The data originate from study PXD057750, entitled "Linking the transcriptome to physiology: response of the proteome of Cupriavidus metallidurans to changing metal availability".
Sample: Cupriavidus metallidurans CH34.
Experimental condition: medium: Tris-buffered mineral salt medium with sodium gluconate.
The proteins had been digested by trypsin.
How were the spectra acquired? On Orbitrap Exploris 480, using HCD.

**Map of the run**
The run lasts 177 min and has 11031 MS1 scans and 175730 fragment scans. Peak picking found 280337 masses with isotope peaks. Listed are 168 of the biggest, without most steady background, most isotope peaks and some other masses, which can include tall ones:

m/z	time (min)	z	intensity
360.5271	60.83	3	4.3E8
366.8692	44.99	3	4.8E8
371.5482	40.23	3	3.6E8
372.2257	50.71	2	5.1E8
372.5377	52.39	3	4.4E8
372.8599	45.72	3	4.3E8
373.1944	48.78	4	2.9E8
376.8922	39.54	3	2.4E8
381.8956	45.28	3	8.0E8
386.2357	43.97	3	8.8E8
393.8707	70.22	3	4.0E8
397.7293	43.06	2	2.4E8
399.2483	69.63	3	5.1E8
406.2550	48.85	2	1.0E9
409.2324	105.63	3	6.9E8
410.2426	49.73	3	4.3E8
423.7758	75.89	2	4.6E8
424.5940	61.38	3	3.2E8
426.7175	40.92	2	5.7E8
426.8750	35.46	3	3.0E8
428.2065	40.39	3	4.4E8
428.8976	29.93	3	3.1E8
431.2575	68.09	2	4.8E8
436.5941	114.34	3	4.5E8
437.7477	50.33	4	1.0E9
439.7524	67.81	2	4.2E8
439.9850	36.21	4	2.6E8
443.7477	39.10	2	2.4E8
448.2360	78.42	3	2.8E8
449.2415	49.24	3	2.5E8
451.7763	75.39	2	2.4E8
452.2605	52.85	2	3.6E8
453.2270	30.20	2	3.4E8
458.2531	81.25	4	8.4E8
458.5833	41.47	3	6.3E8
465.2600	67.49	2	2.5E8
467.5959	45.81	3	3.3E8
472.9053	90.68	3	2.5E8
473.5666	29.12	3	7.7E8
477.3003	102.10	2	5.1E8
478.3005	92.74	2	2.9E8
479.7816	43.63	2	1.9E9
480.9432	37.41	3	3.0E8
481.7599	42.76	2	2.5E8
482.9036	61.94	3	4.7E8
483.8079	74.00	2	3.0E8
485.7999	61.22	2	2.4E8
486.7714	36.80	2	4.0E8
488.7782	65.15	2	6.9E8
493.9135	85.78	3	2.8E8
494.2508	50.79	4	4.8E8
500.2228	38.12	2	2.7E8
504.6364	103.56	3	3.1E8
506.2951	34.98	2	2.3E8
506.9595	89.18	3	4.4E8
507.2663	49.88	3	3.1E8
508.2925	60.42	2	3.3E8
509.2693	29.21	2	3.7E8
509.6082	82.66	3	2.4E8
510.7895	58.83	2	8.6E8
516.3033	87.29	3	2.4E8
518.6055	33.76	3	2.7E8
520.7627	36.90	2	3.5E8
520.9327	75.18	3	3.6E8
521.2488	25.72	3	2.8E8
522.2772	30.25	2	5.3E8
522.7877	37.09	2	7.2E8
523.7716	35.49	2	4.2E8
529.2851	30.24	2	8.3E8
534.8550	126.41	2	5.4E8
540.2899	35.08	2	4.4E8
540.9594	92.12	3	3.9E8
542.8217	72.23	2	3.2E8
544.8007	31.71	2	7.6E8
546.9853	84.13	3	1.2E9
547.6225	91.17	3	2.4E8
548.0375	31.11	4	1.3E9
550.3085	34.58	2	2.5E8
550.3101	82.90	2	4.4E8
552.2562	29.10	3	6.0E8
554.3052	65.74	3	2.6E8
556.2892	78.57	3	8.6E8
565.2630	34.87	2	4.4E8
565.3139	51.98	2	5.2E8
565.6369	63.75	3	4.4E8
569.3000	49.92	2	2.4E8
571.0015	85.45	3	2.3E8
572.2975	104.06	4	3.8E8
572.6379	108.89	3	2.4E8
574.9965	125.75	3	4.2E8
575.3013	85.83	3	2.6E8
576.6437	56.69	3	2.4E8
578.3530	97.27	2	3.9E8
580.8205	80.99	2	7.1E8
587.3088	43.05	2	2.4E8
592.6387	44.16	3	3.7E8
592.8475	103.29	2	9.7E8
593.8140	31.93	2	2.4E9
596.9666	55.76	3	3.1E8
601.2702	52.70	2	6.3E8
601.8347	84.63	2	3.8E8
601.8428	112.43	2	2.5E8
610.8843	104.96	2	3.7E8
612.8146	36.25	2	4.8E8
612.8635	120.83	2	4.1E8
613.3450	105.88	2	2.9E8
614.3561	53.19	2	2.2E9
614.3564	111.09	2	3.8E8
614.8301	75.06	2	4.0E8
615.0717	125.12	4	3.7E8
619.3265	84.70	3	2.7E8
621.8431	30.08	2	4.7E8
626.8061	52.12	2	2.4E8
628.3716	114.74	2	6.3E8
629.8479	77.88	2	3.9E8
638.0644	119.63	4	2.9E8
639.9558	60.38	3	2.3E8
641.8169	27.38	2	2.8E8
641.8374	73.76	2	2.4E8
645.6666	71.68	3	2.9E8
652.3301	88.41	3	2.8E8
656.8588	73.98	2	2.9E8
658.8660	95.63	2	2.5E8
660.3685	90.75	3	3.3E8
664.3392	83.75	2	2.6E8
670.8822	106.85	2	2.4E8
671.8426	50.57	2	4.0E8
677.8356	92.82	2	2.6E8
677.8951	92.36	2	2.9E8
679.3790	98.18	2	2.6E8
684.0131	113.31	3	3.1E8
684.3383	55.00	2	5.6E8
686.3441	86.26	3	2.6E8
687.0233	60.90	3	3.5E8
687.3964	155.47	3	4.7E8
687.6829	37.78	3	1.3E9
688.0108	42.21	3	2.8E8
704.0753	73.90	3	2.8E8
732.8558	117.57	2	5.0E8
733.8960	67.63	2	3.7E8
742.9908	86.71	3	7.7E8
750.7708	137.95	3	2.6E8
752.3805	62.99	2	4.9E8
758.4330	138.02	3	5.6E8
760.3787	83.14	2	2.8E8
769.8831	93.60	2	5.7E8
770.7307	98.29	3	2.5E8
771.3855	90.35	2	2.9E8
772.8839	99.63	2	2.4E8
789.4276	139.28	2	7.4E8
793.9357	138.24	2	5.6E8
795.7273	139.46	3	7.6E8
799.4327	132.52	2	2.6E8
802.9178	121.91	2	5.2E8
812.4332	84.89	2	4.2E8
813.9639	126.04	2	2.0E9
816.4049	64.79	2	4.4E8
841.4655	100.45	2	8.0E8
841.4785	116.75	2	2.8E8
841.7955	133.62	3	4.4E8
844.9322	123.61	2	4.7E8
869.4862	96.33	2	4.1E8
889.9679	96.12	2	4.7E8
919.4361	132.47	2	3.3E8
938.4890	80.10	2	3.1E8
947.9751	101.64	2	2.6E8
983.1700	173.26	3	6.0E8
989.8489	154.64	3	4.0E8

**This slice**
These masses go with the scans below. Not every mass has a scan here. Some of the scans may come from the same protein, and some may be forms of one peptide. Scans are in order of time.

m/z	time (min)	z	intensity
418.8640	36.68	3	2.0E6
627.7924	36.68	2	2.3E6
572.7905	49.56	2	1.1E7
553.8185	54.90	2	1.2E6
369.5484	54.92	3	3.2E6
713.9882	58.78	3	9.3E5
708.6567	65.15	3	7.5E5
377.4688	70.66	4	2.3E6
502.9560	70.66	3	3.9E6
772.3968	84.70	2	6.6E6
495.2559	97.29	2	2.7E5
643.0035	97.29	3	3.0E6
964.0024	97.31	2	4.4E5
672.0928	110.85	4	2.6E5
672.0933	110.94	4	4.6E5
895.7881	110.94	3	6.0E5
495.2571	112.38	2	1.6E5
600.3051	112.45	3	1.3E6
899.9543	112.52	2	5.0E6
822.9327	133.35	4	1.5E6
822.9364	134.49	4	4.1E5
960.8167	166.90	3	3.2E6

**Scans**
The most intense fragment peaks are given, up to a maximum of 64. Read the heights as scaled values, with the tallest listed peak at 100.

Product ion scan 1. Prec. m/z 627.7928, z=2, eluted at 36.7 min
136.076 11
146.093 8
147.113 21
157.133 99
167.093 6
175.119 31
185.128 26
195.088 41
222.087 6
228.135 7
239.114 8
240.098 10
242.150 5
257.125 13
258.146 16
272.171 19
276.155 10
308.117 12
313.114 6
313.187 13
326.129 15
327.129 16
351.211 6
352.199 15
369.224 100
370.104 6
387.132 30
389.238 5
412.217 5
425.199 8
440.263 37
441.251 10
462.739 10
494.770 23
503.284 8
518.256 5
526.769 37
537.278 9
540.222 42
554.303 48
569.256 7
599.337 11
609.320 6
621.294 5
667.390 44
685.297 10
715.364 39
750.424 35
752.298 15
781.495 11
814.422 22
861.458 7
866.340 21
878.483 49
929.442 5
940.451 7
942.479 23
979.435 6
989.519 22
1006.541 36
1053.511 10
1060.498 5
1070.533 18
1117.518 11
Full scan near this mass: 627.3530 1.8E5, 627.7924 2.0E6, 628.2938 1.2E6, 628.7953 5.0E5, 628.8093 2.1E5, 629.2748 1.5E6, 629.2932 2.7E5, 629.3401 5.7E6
Possible peptides: {"HGMVDPDNLEK": "99%"}
Assignments: y1 +K = 147.113, y2 +E = 276.155, y3 +L = 389.238, y4 +N = 503.284, y6 +PD = 715.364, y9 +MVD = 1060.498, y10 +G = 1117.518, b2 +HG = 195.088, b3 +M = 326.129, b4 +V = 425.199, b5 +D = 540.222, b7 +PD = 752.298, b8 +N = 866.340, b9 +L = 979.435, y2-H2O = 258.146, b3-H2O = 308.117, a2 = 167.093, PDN internal = 327.129, PDNLE internal = 569.256
Likely co-fragmented peptide: AIQQM[Oxidation]LNAPPR (2+, m/z 627.83): y1 = 175.119, b2 = 185.128, y2 = 272.171, b3 = 313.187, y3 = 369.224, y4 = 440.263, y5 = 554.303, y6 = 667.390, y7 = 814.422, y8 = 942.479

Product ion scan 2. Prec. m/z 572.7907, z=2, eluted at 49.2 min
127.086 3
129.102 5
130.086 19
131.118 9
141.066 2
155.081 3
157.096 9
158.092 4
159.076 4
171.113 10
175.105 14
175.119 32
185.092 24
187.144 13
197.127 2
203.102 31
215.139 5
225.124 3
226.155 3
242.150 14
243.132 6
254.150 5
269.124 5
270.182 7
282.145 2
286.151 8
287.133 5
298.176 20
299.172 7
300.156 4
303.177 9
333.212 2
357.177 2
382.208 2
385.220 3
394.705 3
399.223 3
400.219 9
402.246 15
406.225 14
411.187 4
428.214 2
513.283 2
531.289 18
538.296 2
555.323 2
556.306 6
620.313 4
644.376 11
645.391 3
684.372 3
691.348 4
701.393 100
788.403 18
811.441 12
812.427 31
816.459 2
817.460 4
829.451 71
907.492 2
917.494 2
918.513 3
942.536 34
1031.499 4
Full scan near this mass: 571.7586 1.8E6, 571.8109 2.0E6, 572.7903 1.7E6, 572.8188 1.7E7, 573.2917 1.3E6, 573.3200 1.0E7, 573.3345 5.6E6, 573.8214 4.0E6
Possible peptides: {"IGADPATASWR": "90%"}
Assignments: y1 +R = 175.119, y5 = 620.313, y6 +A = 691.348, y7 +P = 788.403, y7++ = 394.705, y10 +GAD = 1031.499, b2 +IG = 171.113, b3 +A = 242.150, b4 +D = 357.177, y1-NH3 = 158.092
Likely co-fragmented peptide: TTIQGLEVQR (2+, m/z 572.82): b2 = 203.102, y2 = 303.177, y3 = 402.246, y4 = 531.289, y5 = 644.376, y6 = 701.393, y7 = 829.451, y8 = 942.536

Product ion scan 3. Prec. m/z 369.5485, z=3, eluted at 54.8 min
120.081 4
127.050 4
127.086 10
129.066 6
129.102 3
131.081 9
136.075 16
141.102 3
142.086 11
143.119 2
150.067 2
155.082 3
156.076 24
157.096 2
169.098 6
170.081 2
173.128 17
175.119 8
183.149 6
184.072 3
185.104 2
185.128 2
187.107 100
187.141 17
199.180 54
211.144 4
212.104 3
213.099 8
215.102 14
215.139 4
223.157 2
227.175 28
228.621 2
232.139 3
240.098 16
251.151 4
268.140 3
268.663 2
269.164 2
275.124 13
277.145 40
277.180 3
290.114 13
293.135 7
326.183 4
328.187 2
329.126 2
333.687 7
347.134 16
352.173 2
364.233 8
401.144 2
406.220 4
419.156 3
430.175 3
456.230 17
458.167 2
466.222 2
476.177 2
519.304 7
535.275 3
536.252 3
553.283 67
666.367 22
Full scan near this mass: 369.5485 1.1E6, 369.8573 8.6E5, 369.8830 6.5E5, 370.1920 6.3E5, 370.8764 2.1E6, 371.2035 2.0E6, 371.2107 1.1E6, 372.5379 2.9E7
Possible peptides: {"DVLILPSHGR": "99%"}
Assignments: y1 +R = 175.119, y2 +G = 232.139, y3++ +H = 185.104, y4 +S = 456.230, y4++ = 228.621, y5 +P = 553.283, y5++ = 277.145, y6 +L = 666.367, y6++ = 333.687, b2 +DV = 215.102, b3 +L = 328.187, y3-NH3 = 352.173, y5-H2O = 535.275, y5-NH3 = 536.252, y5-H2O++ = 268.140, a2 = 187.107, LP-CO internal = 183.149, LI-CO internal = 199.180, LP internal = 211.144, LI internal = 227.175

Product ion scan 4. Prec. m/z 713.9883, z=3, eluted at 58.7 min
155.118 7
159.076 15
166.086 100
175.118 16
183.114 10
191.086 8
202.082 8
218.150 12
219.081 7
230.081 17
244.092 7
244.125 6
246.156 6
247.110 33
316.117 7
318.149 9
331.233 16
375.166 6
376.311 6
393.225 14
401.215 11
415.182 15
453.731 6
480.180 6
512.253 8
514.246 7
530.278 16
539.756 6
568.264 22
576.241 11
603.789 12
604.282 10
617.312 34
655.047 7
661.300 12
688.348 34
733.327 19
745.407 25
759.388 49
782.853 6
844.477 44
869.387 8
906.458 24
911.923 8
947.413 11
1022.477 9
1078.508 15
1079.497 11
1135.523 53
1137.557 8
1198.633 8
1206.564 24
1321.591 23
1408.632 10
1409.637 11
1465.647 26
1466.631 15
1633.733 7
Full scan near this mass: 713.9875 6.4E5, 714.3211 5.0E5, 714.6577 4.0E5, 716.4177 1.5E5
Possible peptides: {"VM[Oxidation]AGGSGVGSN[Deamidated]AGGDFAASHFAR": "99%"}
Assignments: y1 +R = 175.118, y2 +A = 246.156, y3 +F = 393.225, y4 +H = 530.278, y5 +S = 617.312, y6 +A = 688.348, y7 +A = 759.388, y8 +F = 906.458, y8++ = 453.731, y10 +GD = 1078.508, y10++ = 539.756, y11 +G = 1135.523, y11++ = 568.264, y12 +A = 1206.564, y12++ = 603.789, y13 +N[Deamidated] = 1321.591, y13++ = 661.300, y14 +S = 1408.632, y15 +G = 1465.647, y15++ = 733.327, y16++ +V = 782.853, y20++ = 911.923, y21++ +A = 947.413, b2 +VM[Oxidation] = 247.110, b3 +A = 318.149, b4 +G = 375.166, b7 +GSG = 576.241, b2-CH4SO = 183.114, AS internal = 159.076, M[Oxidation]A-CO internal = 191.086, GGS internal = 202.082, M[Oxidation]A internal = 219.081, N[Deamidated]AG internal = 244.092, y14 13C = 1409.637

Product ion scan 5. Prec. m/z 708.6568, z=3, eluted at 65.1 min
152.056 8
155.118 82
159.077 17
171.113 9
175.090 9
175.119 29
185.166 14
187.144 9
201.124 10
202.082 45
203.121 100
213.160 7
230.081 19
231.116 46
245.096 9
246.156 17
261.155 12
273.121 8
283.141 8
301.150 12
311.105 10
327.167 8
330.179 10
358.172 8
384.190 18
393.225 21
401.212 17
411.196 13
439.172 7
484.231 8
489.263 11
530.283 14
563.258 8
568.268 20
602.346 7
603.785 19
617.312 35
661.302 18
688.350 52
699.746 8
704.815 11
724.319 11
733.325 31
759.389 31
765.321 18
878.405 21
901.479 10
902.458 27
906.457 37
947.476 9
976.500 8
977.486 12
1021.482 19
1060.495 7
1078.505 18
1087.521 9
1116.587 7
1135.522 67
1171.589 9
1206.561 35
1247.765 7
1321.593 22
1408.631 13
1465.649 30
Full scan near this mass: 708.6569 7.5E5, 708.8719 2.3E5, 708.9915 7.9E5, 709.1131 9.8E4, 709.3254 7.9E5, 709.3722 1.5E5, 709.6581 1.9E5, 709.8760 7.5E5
Relative to scan 4, this peptide measures about 15.99 Da lighter. Shared peaks include scan 4's y11++, y12, y12++, y13, y13++, y14, y15 and y15++. Moved by the same mass: that scan's b2 to 231.116.
Possible peptides: {"VMAGGSGVGSN[Deamidated]AGGDFAASHFAR": "99%"}
Assignments: y1 +R = 175.119, y2 +A = 246.156, y3 +F = 393.225, y4 +H = 530.283, y5 +S = 617.312, y6 +A = 688.350, y7 +A = 759.389, y8 +F = 906.457, y9 +D = 1021.482, y10 +G = 1078.505, y11 +G = 1135.522, y11++ = 568.268, y12 +A = 1206.561, y12++ = 603.785, y13 +N[Deamidated] = 1321.593, y13++ = 661.302, y14 +S = 1408.631, y14++ = 704.815, y15 +G = 1465.649, y15++ = 733.325, b2 +VM = 231.116, y10-H2O = 1060.495, y15-H2O++ = 724.319, a2 = 203.121, AS internal = 159.077, GGS internal = 202.082, AGGS internal = 273.121, GSGV internal = 301.150

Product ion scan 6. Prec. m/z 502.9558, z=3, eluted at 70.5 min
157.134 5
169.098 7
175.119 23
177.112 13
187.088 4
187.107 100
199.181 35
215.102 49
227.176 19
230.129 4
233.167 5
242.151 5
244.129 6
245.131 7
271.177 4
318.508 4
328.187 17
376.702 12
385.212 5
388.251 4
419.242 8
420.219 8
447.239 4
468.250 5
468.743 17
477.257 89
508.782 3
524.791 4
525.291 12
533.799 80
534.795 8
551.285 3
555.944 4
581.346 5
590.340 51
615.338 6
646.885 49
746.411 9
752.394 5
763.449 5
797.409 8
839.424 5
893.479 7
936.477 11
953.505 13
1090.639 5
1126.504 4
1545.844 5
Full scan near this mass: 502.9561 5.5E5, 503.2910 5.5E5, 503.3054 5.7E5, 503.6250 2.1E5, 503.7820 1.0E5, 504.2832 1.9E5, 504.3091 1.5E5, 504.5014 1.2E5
Against scan 3, the neutral mass is about 400.22 Da heavier. Shared peaks include scan 3's b2, b3 and y1. Moved by the same mass, divided by the ion's charge: that scan's y3++ to 385.212 (y6++ here), y5 to 953.505 (y8 here), y5++ to 477.257 (y8++ here), y6++ to 533.799 (y9++ here).
Possible peptides: {"DVLILPSHGRPFR": "99%"}
Assignments: y1 +R = 175.119, y3 +PF = 419.242, y6++ +HGR = 385.212, y8 +PS = 953.505, y8++ = 477.257, y9++ +L = 533.799, y10++ +I = 590.340, y11++ +L = 646.885, b2 +DV = 215.102, b3 +L = 328.187, y5-NH3 = 615.338, y6-NH3 = 752.394, y6-NH3++ = 376.702, y7-NH3 = 839.424, y7-NH3++ = 420.219, y8-NH3 = 936.477, y8-H2O++ = 468.250, y8-NH3++ = 468.743, y9-H2O++ = 524.791, y9-NH3++ = 525.291, a2 = 187.107, LI-CO internal = 199.181, LI internal = 227.176

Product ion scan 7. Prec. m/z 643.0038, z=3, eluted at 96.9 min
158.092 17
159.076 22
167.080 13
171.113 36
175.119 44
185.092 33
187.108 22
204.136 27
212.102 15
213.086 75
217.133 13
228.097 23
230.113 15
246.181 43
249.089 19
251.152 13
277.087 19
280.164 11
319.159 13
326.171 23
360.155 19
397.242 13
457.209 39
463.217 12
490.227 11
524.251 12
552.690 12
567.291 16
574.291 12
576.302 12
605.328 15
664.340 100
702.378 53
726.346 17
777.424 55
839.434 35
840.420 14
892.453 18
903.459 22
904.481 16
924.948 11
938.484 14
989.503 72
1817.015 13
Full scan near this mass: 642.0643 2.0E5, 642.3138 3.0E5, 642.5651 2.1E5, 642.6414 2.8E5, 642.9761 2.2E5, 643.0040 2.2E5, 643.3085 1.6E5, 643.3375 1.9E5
Possible peptides: {"KSYYPSLVPDLPTQYR": "99%"}
Assignments: y1 +R = 175.119, y4 +TQY = 567.291, y5 +P = 664.340, y6 +L = 777.424, y7 +D = 892.453, y8 +P = 989.503, b6 = 726.346, b7 +L = 839.434, b8 +V = 938.484, y1-NH3 = 158.092, b4-H2O = 524.251, PDL internal = 326.171, PSLV internal = 397.242, PTQY internal = 490.227

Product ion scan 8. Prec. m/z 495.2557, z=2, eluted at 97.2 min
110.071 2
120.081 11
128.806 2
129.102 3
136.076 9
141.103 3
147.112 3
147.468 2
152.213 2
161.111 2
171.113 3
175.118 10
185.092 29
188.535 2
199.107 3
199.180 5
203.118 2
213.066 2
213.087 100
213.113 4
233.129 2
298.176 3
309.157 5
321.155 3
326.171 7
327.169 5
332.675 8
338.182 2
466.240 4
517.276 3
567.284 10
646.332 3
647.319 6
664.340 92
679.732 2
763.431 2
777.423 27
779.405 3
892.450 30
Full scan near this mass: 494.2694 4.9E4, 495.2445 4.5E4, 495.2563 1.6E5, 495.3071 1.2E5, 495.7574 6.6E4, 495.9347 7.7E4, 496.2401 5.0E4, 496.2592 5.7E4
Against scan 7, this peptide measures about 937.49 Da lighter. The two peak together, so the shorter may have broken off the longer in the ion source. Recurring here: that scan's y1, y4, y5, y6 and y7.
Possible peptides: {"PDLPTQYR": "99%"}
Assignments: y1 +R = 175.118, y2 +Y = 338.182, y3 +Q = 466.240, y4 +T = 567.284, y5 +P = 664.340, y5++ = 332.675, y6 +L = 777.423, y7 +D = 892.450, b2 +PD = 213.087, b3 +L = 326.171, y2-NH3 = 321.155, y5-H2O = 646.332, y5-NH3 = 647.319, a2 = 185.092, a3 = 298.176, PT-CO internal = 171.113, PT internal = 199.107, Y immonium = 136.076

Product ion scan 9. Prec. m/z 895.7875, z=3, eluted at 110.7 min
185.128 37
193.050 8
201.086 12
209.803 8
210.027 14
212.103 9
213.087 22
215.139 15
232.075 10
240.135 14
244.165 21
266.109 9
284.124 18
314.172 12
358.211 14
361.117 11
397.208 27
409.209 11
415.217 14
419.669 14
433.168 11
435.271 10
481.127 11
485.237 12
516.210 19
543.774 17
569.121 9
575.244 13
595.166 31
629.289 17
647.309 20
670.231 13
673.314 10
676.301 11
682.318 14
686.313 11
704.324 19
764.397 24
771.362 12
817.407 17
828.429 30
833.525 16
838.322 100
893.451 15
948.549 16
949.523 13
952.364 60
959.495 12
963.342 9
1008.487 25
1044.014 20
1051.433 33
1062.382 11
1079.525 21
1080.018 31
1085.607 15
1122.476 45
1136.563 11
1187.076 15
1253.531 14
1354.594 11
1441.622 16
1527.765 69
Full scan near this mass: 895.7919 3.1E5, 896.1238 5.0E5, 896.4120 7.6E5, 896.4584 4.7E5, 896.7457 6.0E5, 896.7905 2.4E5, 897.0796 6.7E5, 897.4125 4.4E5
Possible peptides: {"LAETLAAC[Carbamidomethyl]AEKPC[Carbamidomethyl]NAHDIVSVIFR": "99%"}
Assignments: y3 +IFR = 435.271, y7 = 833.525, y8 +D = 948.549, y9 +H = 1085.607, y13 = 1527.765, y13++ = 764.397, y14++ +K = 828.429, y17++ +C[Carbamidomethyl]AE = 1008.487, y18++ +A = 1044.014, y19++ +A = 1079.525, b2 +LA = 185.128, b3 +E = 314.172, b4 +T = 415.217, b4-H2O = 397.208, C[Carbamidomethyl]AE internal = 361.117, y19++ 13C = 1080.018

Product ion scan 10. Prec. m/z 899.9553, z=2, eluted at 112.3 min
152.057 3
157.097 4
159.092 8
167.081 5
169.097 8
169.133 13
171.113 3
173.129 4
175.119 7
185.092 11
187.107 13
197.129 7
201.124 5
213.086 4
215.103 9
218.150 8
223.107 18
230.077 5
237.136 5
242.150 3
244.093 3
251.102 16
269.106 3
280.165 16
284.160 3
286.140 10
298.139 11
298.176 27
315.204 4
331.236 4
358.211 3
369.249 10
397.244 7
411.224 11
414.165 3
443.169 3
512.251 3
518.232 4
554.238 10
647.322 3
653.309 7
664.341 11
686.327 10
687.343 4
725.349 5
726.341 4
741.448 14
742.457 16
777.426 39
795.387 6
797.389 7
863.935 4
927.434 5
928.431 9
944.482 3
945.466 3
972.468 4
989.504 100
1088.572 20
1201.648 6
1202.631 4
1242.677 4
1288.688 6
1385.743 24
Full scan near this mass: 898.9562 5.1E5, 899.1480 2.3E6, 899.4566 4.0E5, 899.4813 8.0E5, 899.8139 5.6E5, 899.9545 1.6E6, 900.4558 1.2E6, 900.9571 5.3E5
Relative to scan 7, this peptide measures about 128.09 Da lighter. Recurring here: that scan's y1, y5, y6 and y8.
Possible peptides: {"SYYPSLVPDLPTQYR": "99%"}
Assignments: y1 +R = 175.119, y5 = 664.341, y6 +L = 777.426, y8 +PD = 989.504, y9 +V = 1088.572, y10 +L = 1201.648, y11 +S = 1288.688, y12 +P = 1385.743, b2 +SY = 251.102, b3 +Y = 414.165, a2 = 223.107, PS-CO internal = 157.097, PS-H2O internal = 167.081, VP-CO internal = 169.133, SL-CO internal = 173.129, PS internal = 185.092, VP internal = 197.129, SL internal = 201.124, PD internal = 213.086, PSL-H2O internal = 280.165, PSL internal = 298.176, PSLV internal = 397.244

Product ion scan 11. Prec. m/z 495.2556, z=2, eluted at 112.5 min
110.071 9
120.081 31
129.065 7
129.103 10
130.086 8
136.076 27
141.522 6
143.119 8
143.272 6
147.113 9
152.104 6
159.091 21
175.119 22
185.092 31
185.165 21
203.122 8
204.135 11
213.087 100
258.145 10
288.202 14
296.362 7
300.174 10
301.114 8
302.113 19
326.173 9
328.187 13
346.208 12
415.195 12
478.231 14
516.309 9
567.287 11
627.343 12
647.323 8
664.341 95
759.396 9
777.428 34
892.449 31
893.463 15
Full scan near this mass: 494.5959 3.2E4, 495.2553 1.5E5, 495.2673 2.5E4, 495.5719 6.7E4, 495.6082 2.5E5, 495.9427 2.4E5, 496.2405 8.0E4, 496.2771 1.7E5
Same precursor as scan 8, but 15 min later. Shared peaks include scan 8's b2, b3, y1, y4, y5, y6 and y7.
Possible peptides: {"PDLPTQYR": "98%"}
Assignments: y1 +R = 175.119, y4 +TQY = 567.287, y5 +P = 664.341, y6 +L = 777.428, y7 +D = 892.449, b2 +PD = 213.087, b3 +L = 326.173, a2 = 185.092, Y immonium = 136.076

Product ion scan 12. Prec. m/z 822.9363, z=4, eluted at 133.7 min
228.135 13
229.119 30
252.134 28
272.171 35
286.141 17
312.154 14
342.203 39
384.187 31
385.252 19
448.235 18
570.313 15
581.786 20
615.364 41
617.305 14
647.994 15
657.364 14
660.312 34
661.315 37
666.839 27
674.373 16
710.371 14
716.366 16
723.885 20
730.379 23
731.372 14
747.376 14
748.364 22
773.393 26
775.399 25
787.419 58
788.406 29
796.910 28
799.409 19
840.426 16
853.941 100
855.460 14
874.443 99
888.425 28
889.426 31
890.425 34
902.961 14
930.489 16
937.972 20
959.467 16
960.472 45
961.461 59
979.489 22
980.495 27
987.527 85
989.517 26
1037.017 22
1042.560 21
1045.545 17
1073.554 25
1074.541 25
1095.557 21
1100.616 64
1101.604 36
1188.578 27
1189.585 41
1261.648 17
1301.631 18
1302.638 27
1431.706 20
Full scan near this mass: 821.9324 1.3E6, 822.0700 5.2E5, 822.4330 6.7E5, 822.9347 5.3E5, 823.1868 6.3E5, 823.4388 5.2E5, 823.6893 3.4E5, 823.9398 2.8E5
Possible peptides: {"VITGYGHAPEHVALFNPATNVLISGDMVLPR": "99%"}
Assignments: y2 +PR = 272.171, y3 +L = 385.252, y5 +MV = 615.364, y6 +D = 730.379, y7 +G = 787.419, y8 +S = 874.443, y9 +I = 987.527, y10 +L = 1100.616, y12++ +NV = 657.364, b8 = 799.409, b11++ +PEH = 581.786, b12 +V = 1261.648, b13++ +A = 666.839, b15++ +LF = 796.910, b16++ +N = 853.941, b18++ +PA = 937.972, b20++ +TN = 1045.545, b7-H2O = 710.371, b19-H2O++ = 979.489, b20-NH3++ = 1037.017, NPAT internal = 384.187
Likely co-fragmented peptide: VLELDLADIPDAMAR (2+, m/z 821.43): b3 = 342.203, y4 = 448.235, b5 = 570.313, y6 = 660.312, y7 = 773.393, y8 = 888.425

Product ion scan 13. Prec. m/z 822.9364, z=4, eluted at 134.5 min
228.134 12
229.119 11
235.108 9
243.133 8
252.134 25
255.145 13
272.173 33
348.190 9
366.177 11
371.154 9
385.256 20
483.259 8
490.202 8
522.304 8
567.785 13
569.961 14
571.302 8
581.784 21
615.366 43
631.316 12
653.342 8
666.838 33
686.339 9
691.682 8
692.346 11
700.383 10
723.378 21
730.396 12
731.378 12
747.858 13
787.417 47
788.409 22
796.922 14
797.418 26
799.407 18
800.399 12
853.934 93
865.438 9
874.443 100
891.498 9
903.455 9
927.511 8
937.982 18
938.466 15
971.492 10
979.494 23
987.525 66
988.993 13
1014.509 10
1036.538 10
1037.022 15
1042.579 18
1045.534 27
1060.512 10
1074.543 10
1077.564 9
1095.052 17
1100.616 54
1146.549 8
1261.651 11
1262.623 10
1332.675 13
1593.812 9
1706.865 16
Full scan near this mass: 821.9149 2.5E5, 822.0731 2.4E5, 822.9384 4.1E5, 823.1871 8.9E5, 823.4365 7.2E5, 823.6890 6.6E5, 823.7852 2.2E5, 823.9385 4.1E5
Same precursor as scan 12. Shared peaks include scan 12's y2, y3, y5, y6, y7, y8, y9 and y10.
Possible peptides: {"VITGYGHAPEHVALFNPATNVLISGDMVLPR": "99%"}
Assignments: y2 +PR = 272.173, y3 +L = 385.256, y5 +MV = 615.366, y6 +D = 730.396, y7 +G = 787.417, y8 +S = 874.443, y9 +I = 987.525, y10 +L = 1100.616, b8 = 799.407, b11++ +PEH = 581.784, b12 +V = 1261.651, b12++ = 631.316, b13 +A = 1332.675, b13++ = 666.838, b14++ +L = 723.378, b15++ +F = 796.922, b16 +N = 1706.865, b16++ = 853.934, b18++ +PA = 937.982, b20++ +TN = 1045.534, b21++ +V = 1095.052, y2-NH3 = 255.145, b19-H2O++ = 979.494, b20-H2O++ = 1036.538, b20-NH3++ = 1037.022, EHV internal = 366.177, PATNV internal = 483.259, b15++ 13C = 797.418

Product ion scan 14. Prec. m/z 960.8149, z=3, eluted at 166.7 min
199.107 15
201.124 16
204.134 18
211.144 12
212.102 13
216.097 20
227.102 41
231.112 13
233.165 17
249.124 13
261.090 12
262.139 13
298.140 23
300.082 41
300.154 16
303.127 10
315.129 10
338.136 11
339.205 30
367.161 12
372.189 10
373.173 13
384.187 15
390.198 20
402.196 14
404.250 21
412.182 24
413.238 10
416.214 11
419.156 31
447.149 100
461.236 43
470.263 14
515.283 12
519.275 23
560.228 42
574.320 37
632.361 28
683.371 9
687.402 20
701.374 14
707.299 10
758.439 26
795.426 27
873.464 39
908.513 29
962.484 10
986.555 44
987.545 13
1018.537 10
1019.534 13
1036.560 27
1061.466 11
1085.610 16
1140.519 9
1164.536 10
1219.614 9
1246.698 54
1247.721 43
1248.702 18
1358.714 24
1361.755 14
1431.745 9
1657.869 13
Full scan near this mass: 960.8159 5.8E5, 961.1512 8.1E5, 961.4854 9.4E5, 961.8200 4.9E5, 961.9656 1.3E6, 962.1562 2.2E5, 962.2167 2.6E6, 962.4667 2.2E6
Possible peptides: {"ISTNVSVFDMEPEANPLQLYLDSLGK": "99%"}
Assignments: y2 +GK = 204.134, y4 +SL = 404.250, y5 +D = 519.275, y6 +L = 632.361, y7 +Y = 795.426, y8 +L = 908.513, y9 +Q = 1036.560, y11 +PL = 1246.698, y15 = 1657.869, b2 +IS = 201.124, b4 +TN = 416.214, b5 +V = 515.283, b7 +SV = 701.374, y9-H2O = 1018.537, y9-NH3 = 1019.534, b7-H2O = 683.371, PEA internal = 298.140, STN internal = 303.127, EAN internal = 315.129, PLQ internal = 339.205, DSLG internal = 373.173, STNV internal = 402.196, PEAN internal = 412.182

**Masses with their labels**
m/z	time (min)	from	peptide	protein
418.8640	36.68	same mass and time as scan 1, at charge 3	HGMVDPDNLEK	Metallo-beta-lactamase superfamily protein (Q1LS89)
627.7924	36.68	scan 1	HGMVDPDNLEK	Metallo-beta-lactamase superfamily protein (Q1LS89)
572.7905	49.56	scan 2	IGADPATASWR	Metallo-beta-lactamase superfamily protein (Q1LS89)
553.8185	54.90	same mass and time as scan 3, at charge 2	DVLILPSHGR	Metallo-beta-lactamase superfamily protein (Q1LS89)
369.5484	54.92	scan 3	DVLILPSHGR	Metallo-beta-lactamase superfamily protein (Q1LS89)
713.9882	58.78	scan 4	VM[Oxidation]AGGSGVGSN[Deamidated]AGGDFAASHFAR	Metallo-beta-lactamase superfamily protein (Q1LS89)
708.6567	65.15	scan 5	VMAGGSGVGSN[Deamidated]AGGDFAASHFAR	Metallo-beta-lactamase superfamily protein (Q1LS89)
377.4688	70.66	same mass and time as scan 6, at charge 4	DVLILPSHGRPFR	Metallo-beta-lactamase superfamily protein (Q1LS89)
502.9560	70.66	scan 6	DVLILPSHGRPFR	Metallo-beta-lactamase superfamily protein (Q1LS89)
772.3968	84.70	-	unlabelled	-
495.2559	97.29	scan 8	PDLPTQYR	Metallo-beta-lactamase superfamily protein (Q1LS89)
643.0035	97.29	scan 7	KSYYPSLVPDLPTQYR	Metallo-beta-lactamase superfamily protein (Q1LS89)
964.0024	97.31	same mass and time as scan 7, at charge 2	KSYYPSLVPDLPTQYR	Metallo-beta-lactamase superfamily protein (Q1LS89)
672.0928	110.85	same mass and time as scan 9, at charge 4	LAETLAAC[Carbamidomethyl]AEKPC[Carbamidomethyl]NAHDIVSVIFR	Metallo-beta-lactamase superfamily protein (Q1LS89)
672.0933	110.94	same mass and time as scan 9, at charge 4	LAETLAAC[Carbamidomethyl]AEKPC[Carbamidomethyl]NAHDIVSVIFR	Metallo-beta-lactamase superfamily protein (Q1LS89)
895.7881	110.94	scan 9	LAETLAAC[Carbamidomethyl]AEKPC[Carbamidomethyl]NAHDIVSVIFR	Metallo-beta-lactamase superfamily protein (Q1LS89)
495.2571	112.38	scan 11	PDLPTQYR	Metallo-beta-lactamase superfamily protein (Q1LS89)
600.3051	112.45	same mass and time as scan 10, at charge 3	SYYPSLVPDLPTQYR	Metallo-beta-lactamase superfamily protein (Q1LS89)
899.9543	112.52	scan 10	SYYPSLVPDLPTQYR	Metallo-beta-lactamase superfamily protein (Q1LS89)
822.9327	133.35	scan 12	VITGYGHAPEHVALFNPATNVLISGDMVLPR	Metallo-beta-lactamase superfamily protein (Q1LS89)
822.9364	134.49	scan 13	VITGYGHAPEHVALFNPATNVLISGDMVLPR	Metallo-beta-lactamase superfamily protein (Q1LS89)
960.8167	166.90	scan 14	ISTNVSVFDMEPEANPLQLYLDSLGK	Metallo-beta-lactamase superfamily protein (Q1LS89)

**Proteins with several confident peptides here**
- Scans 1, 2, 3, 4, 5, 6, 7, 8, 9, 10, 11, 12, 13 and 14: 11 peptides of Metallo-beta-lactamase superfamily protein (Rmet_0101, Q1LS89). These scans cover residues 126-159, 164-179, 189-256, 263-275 and 292-315 of its 359 residues.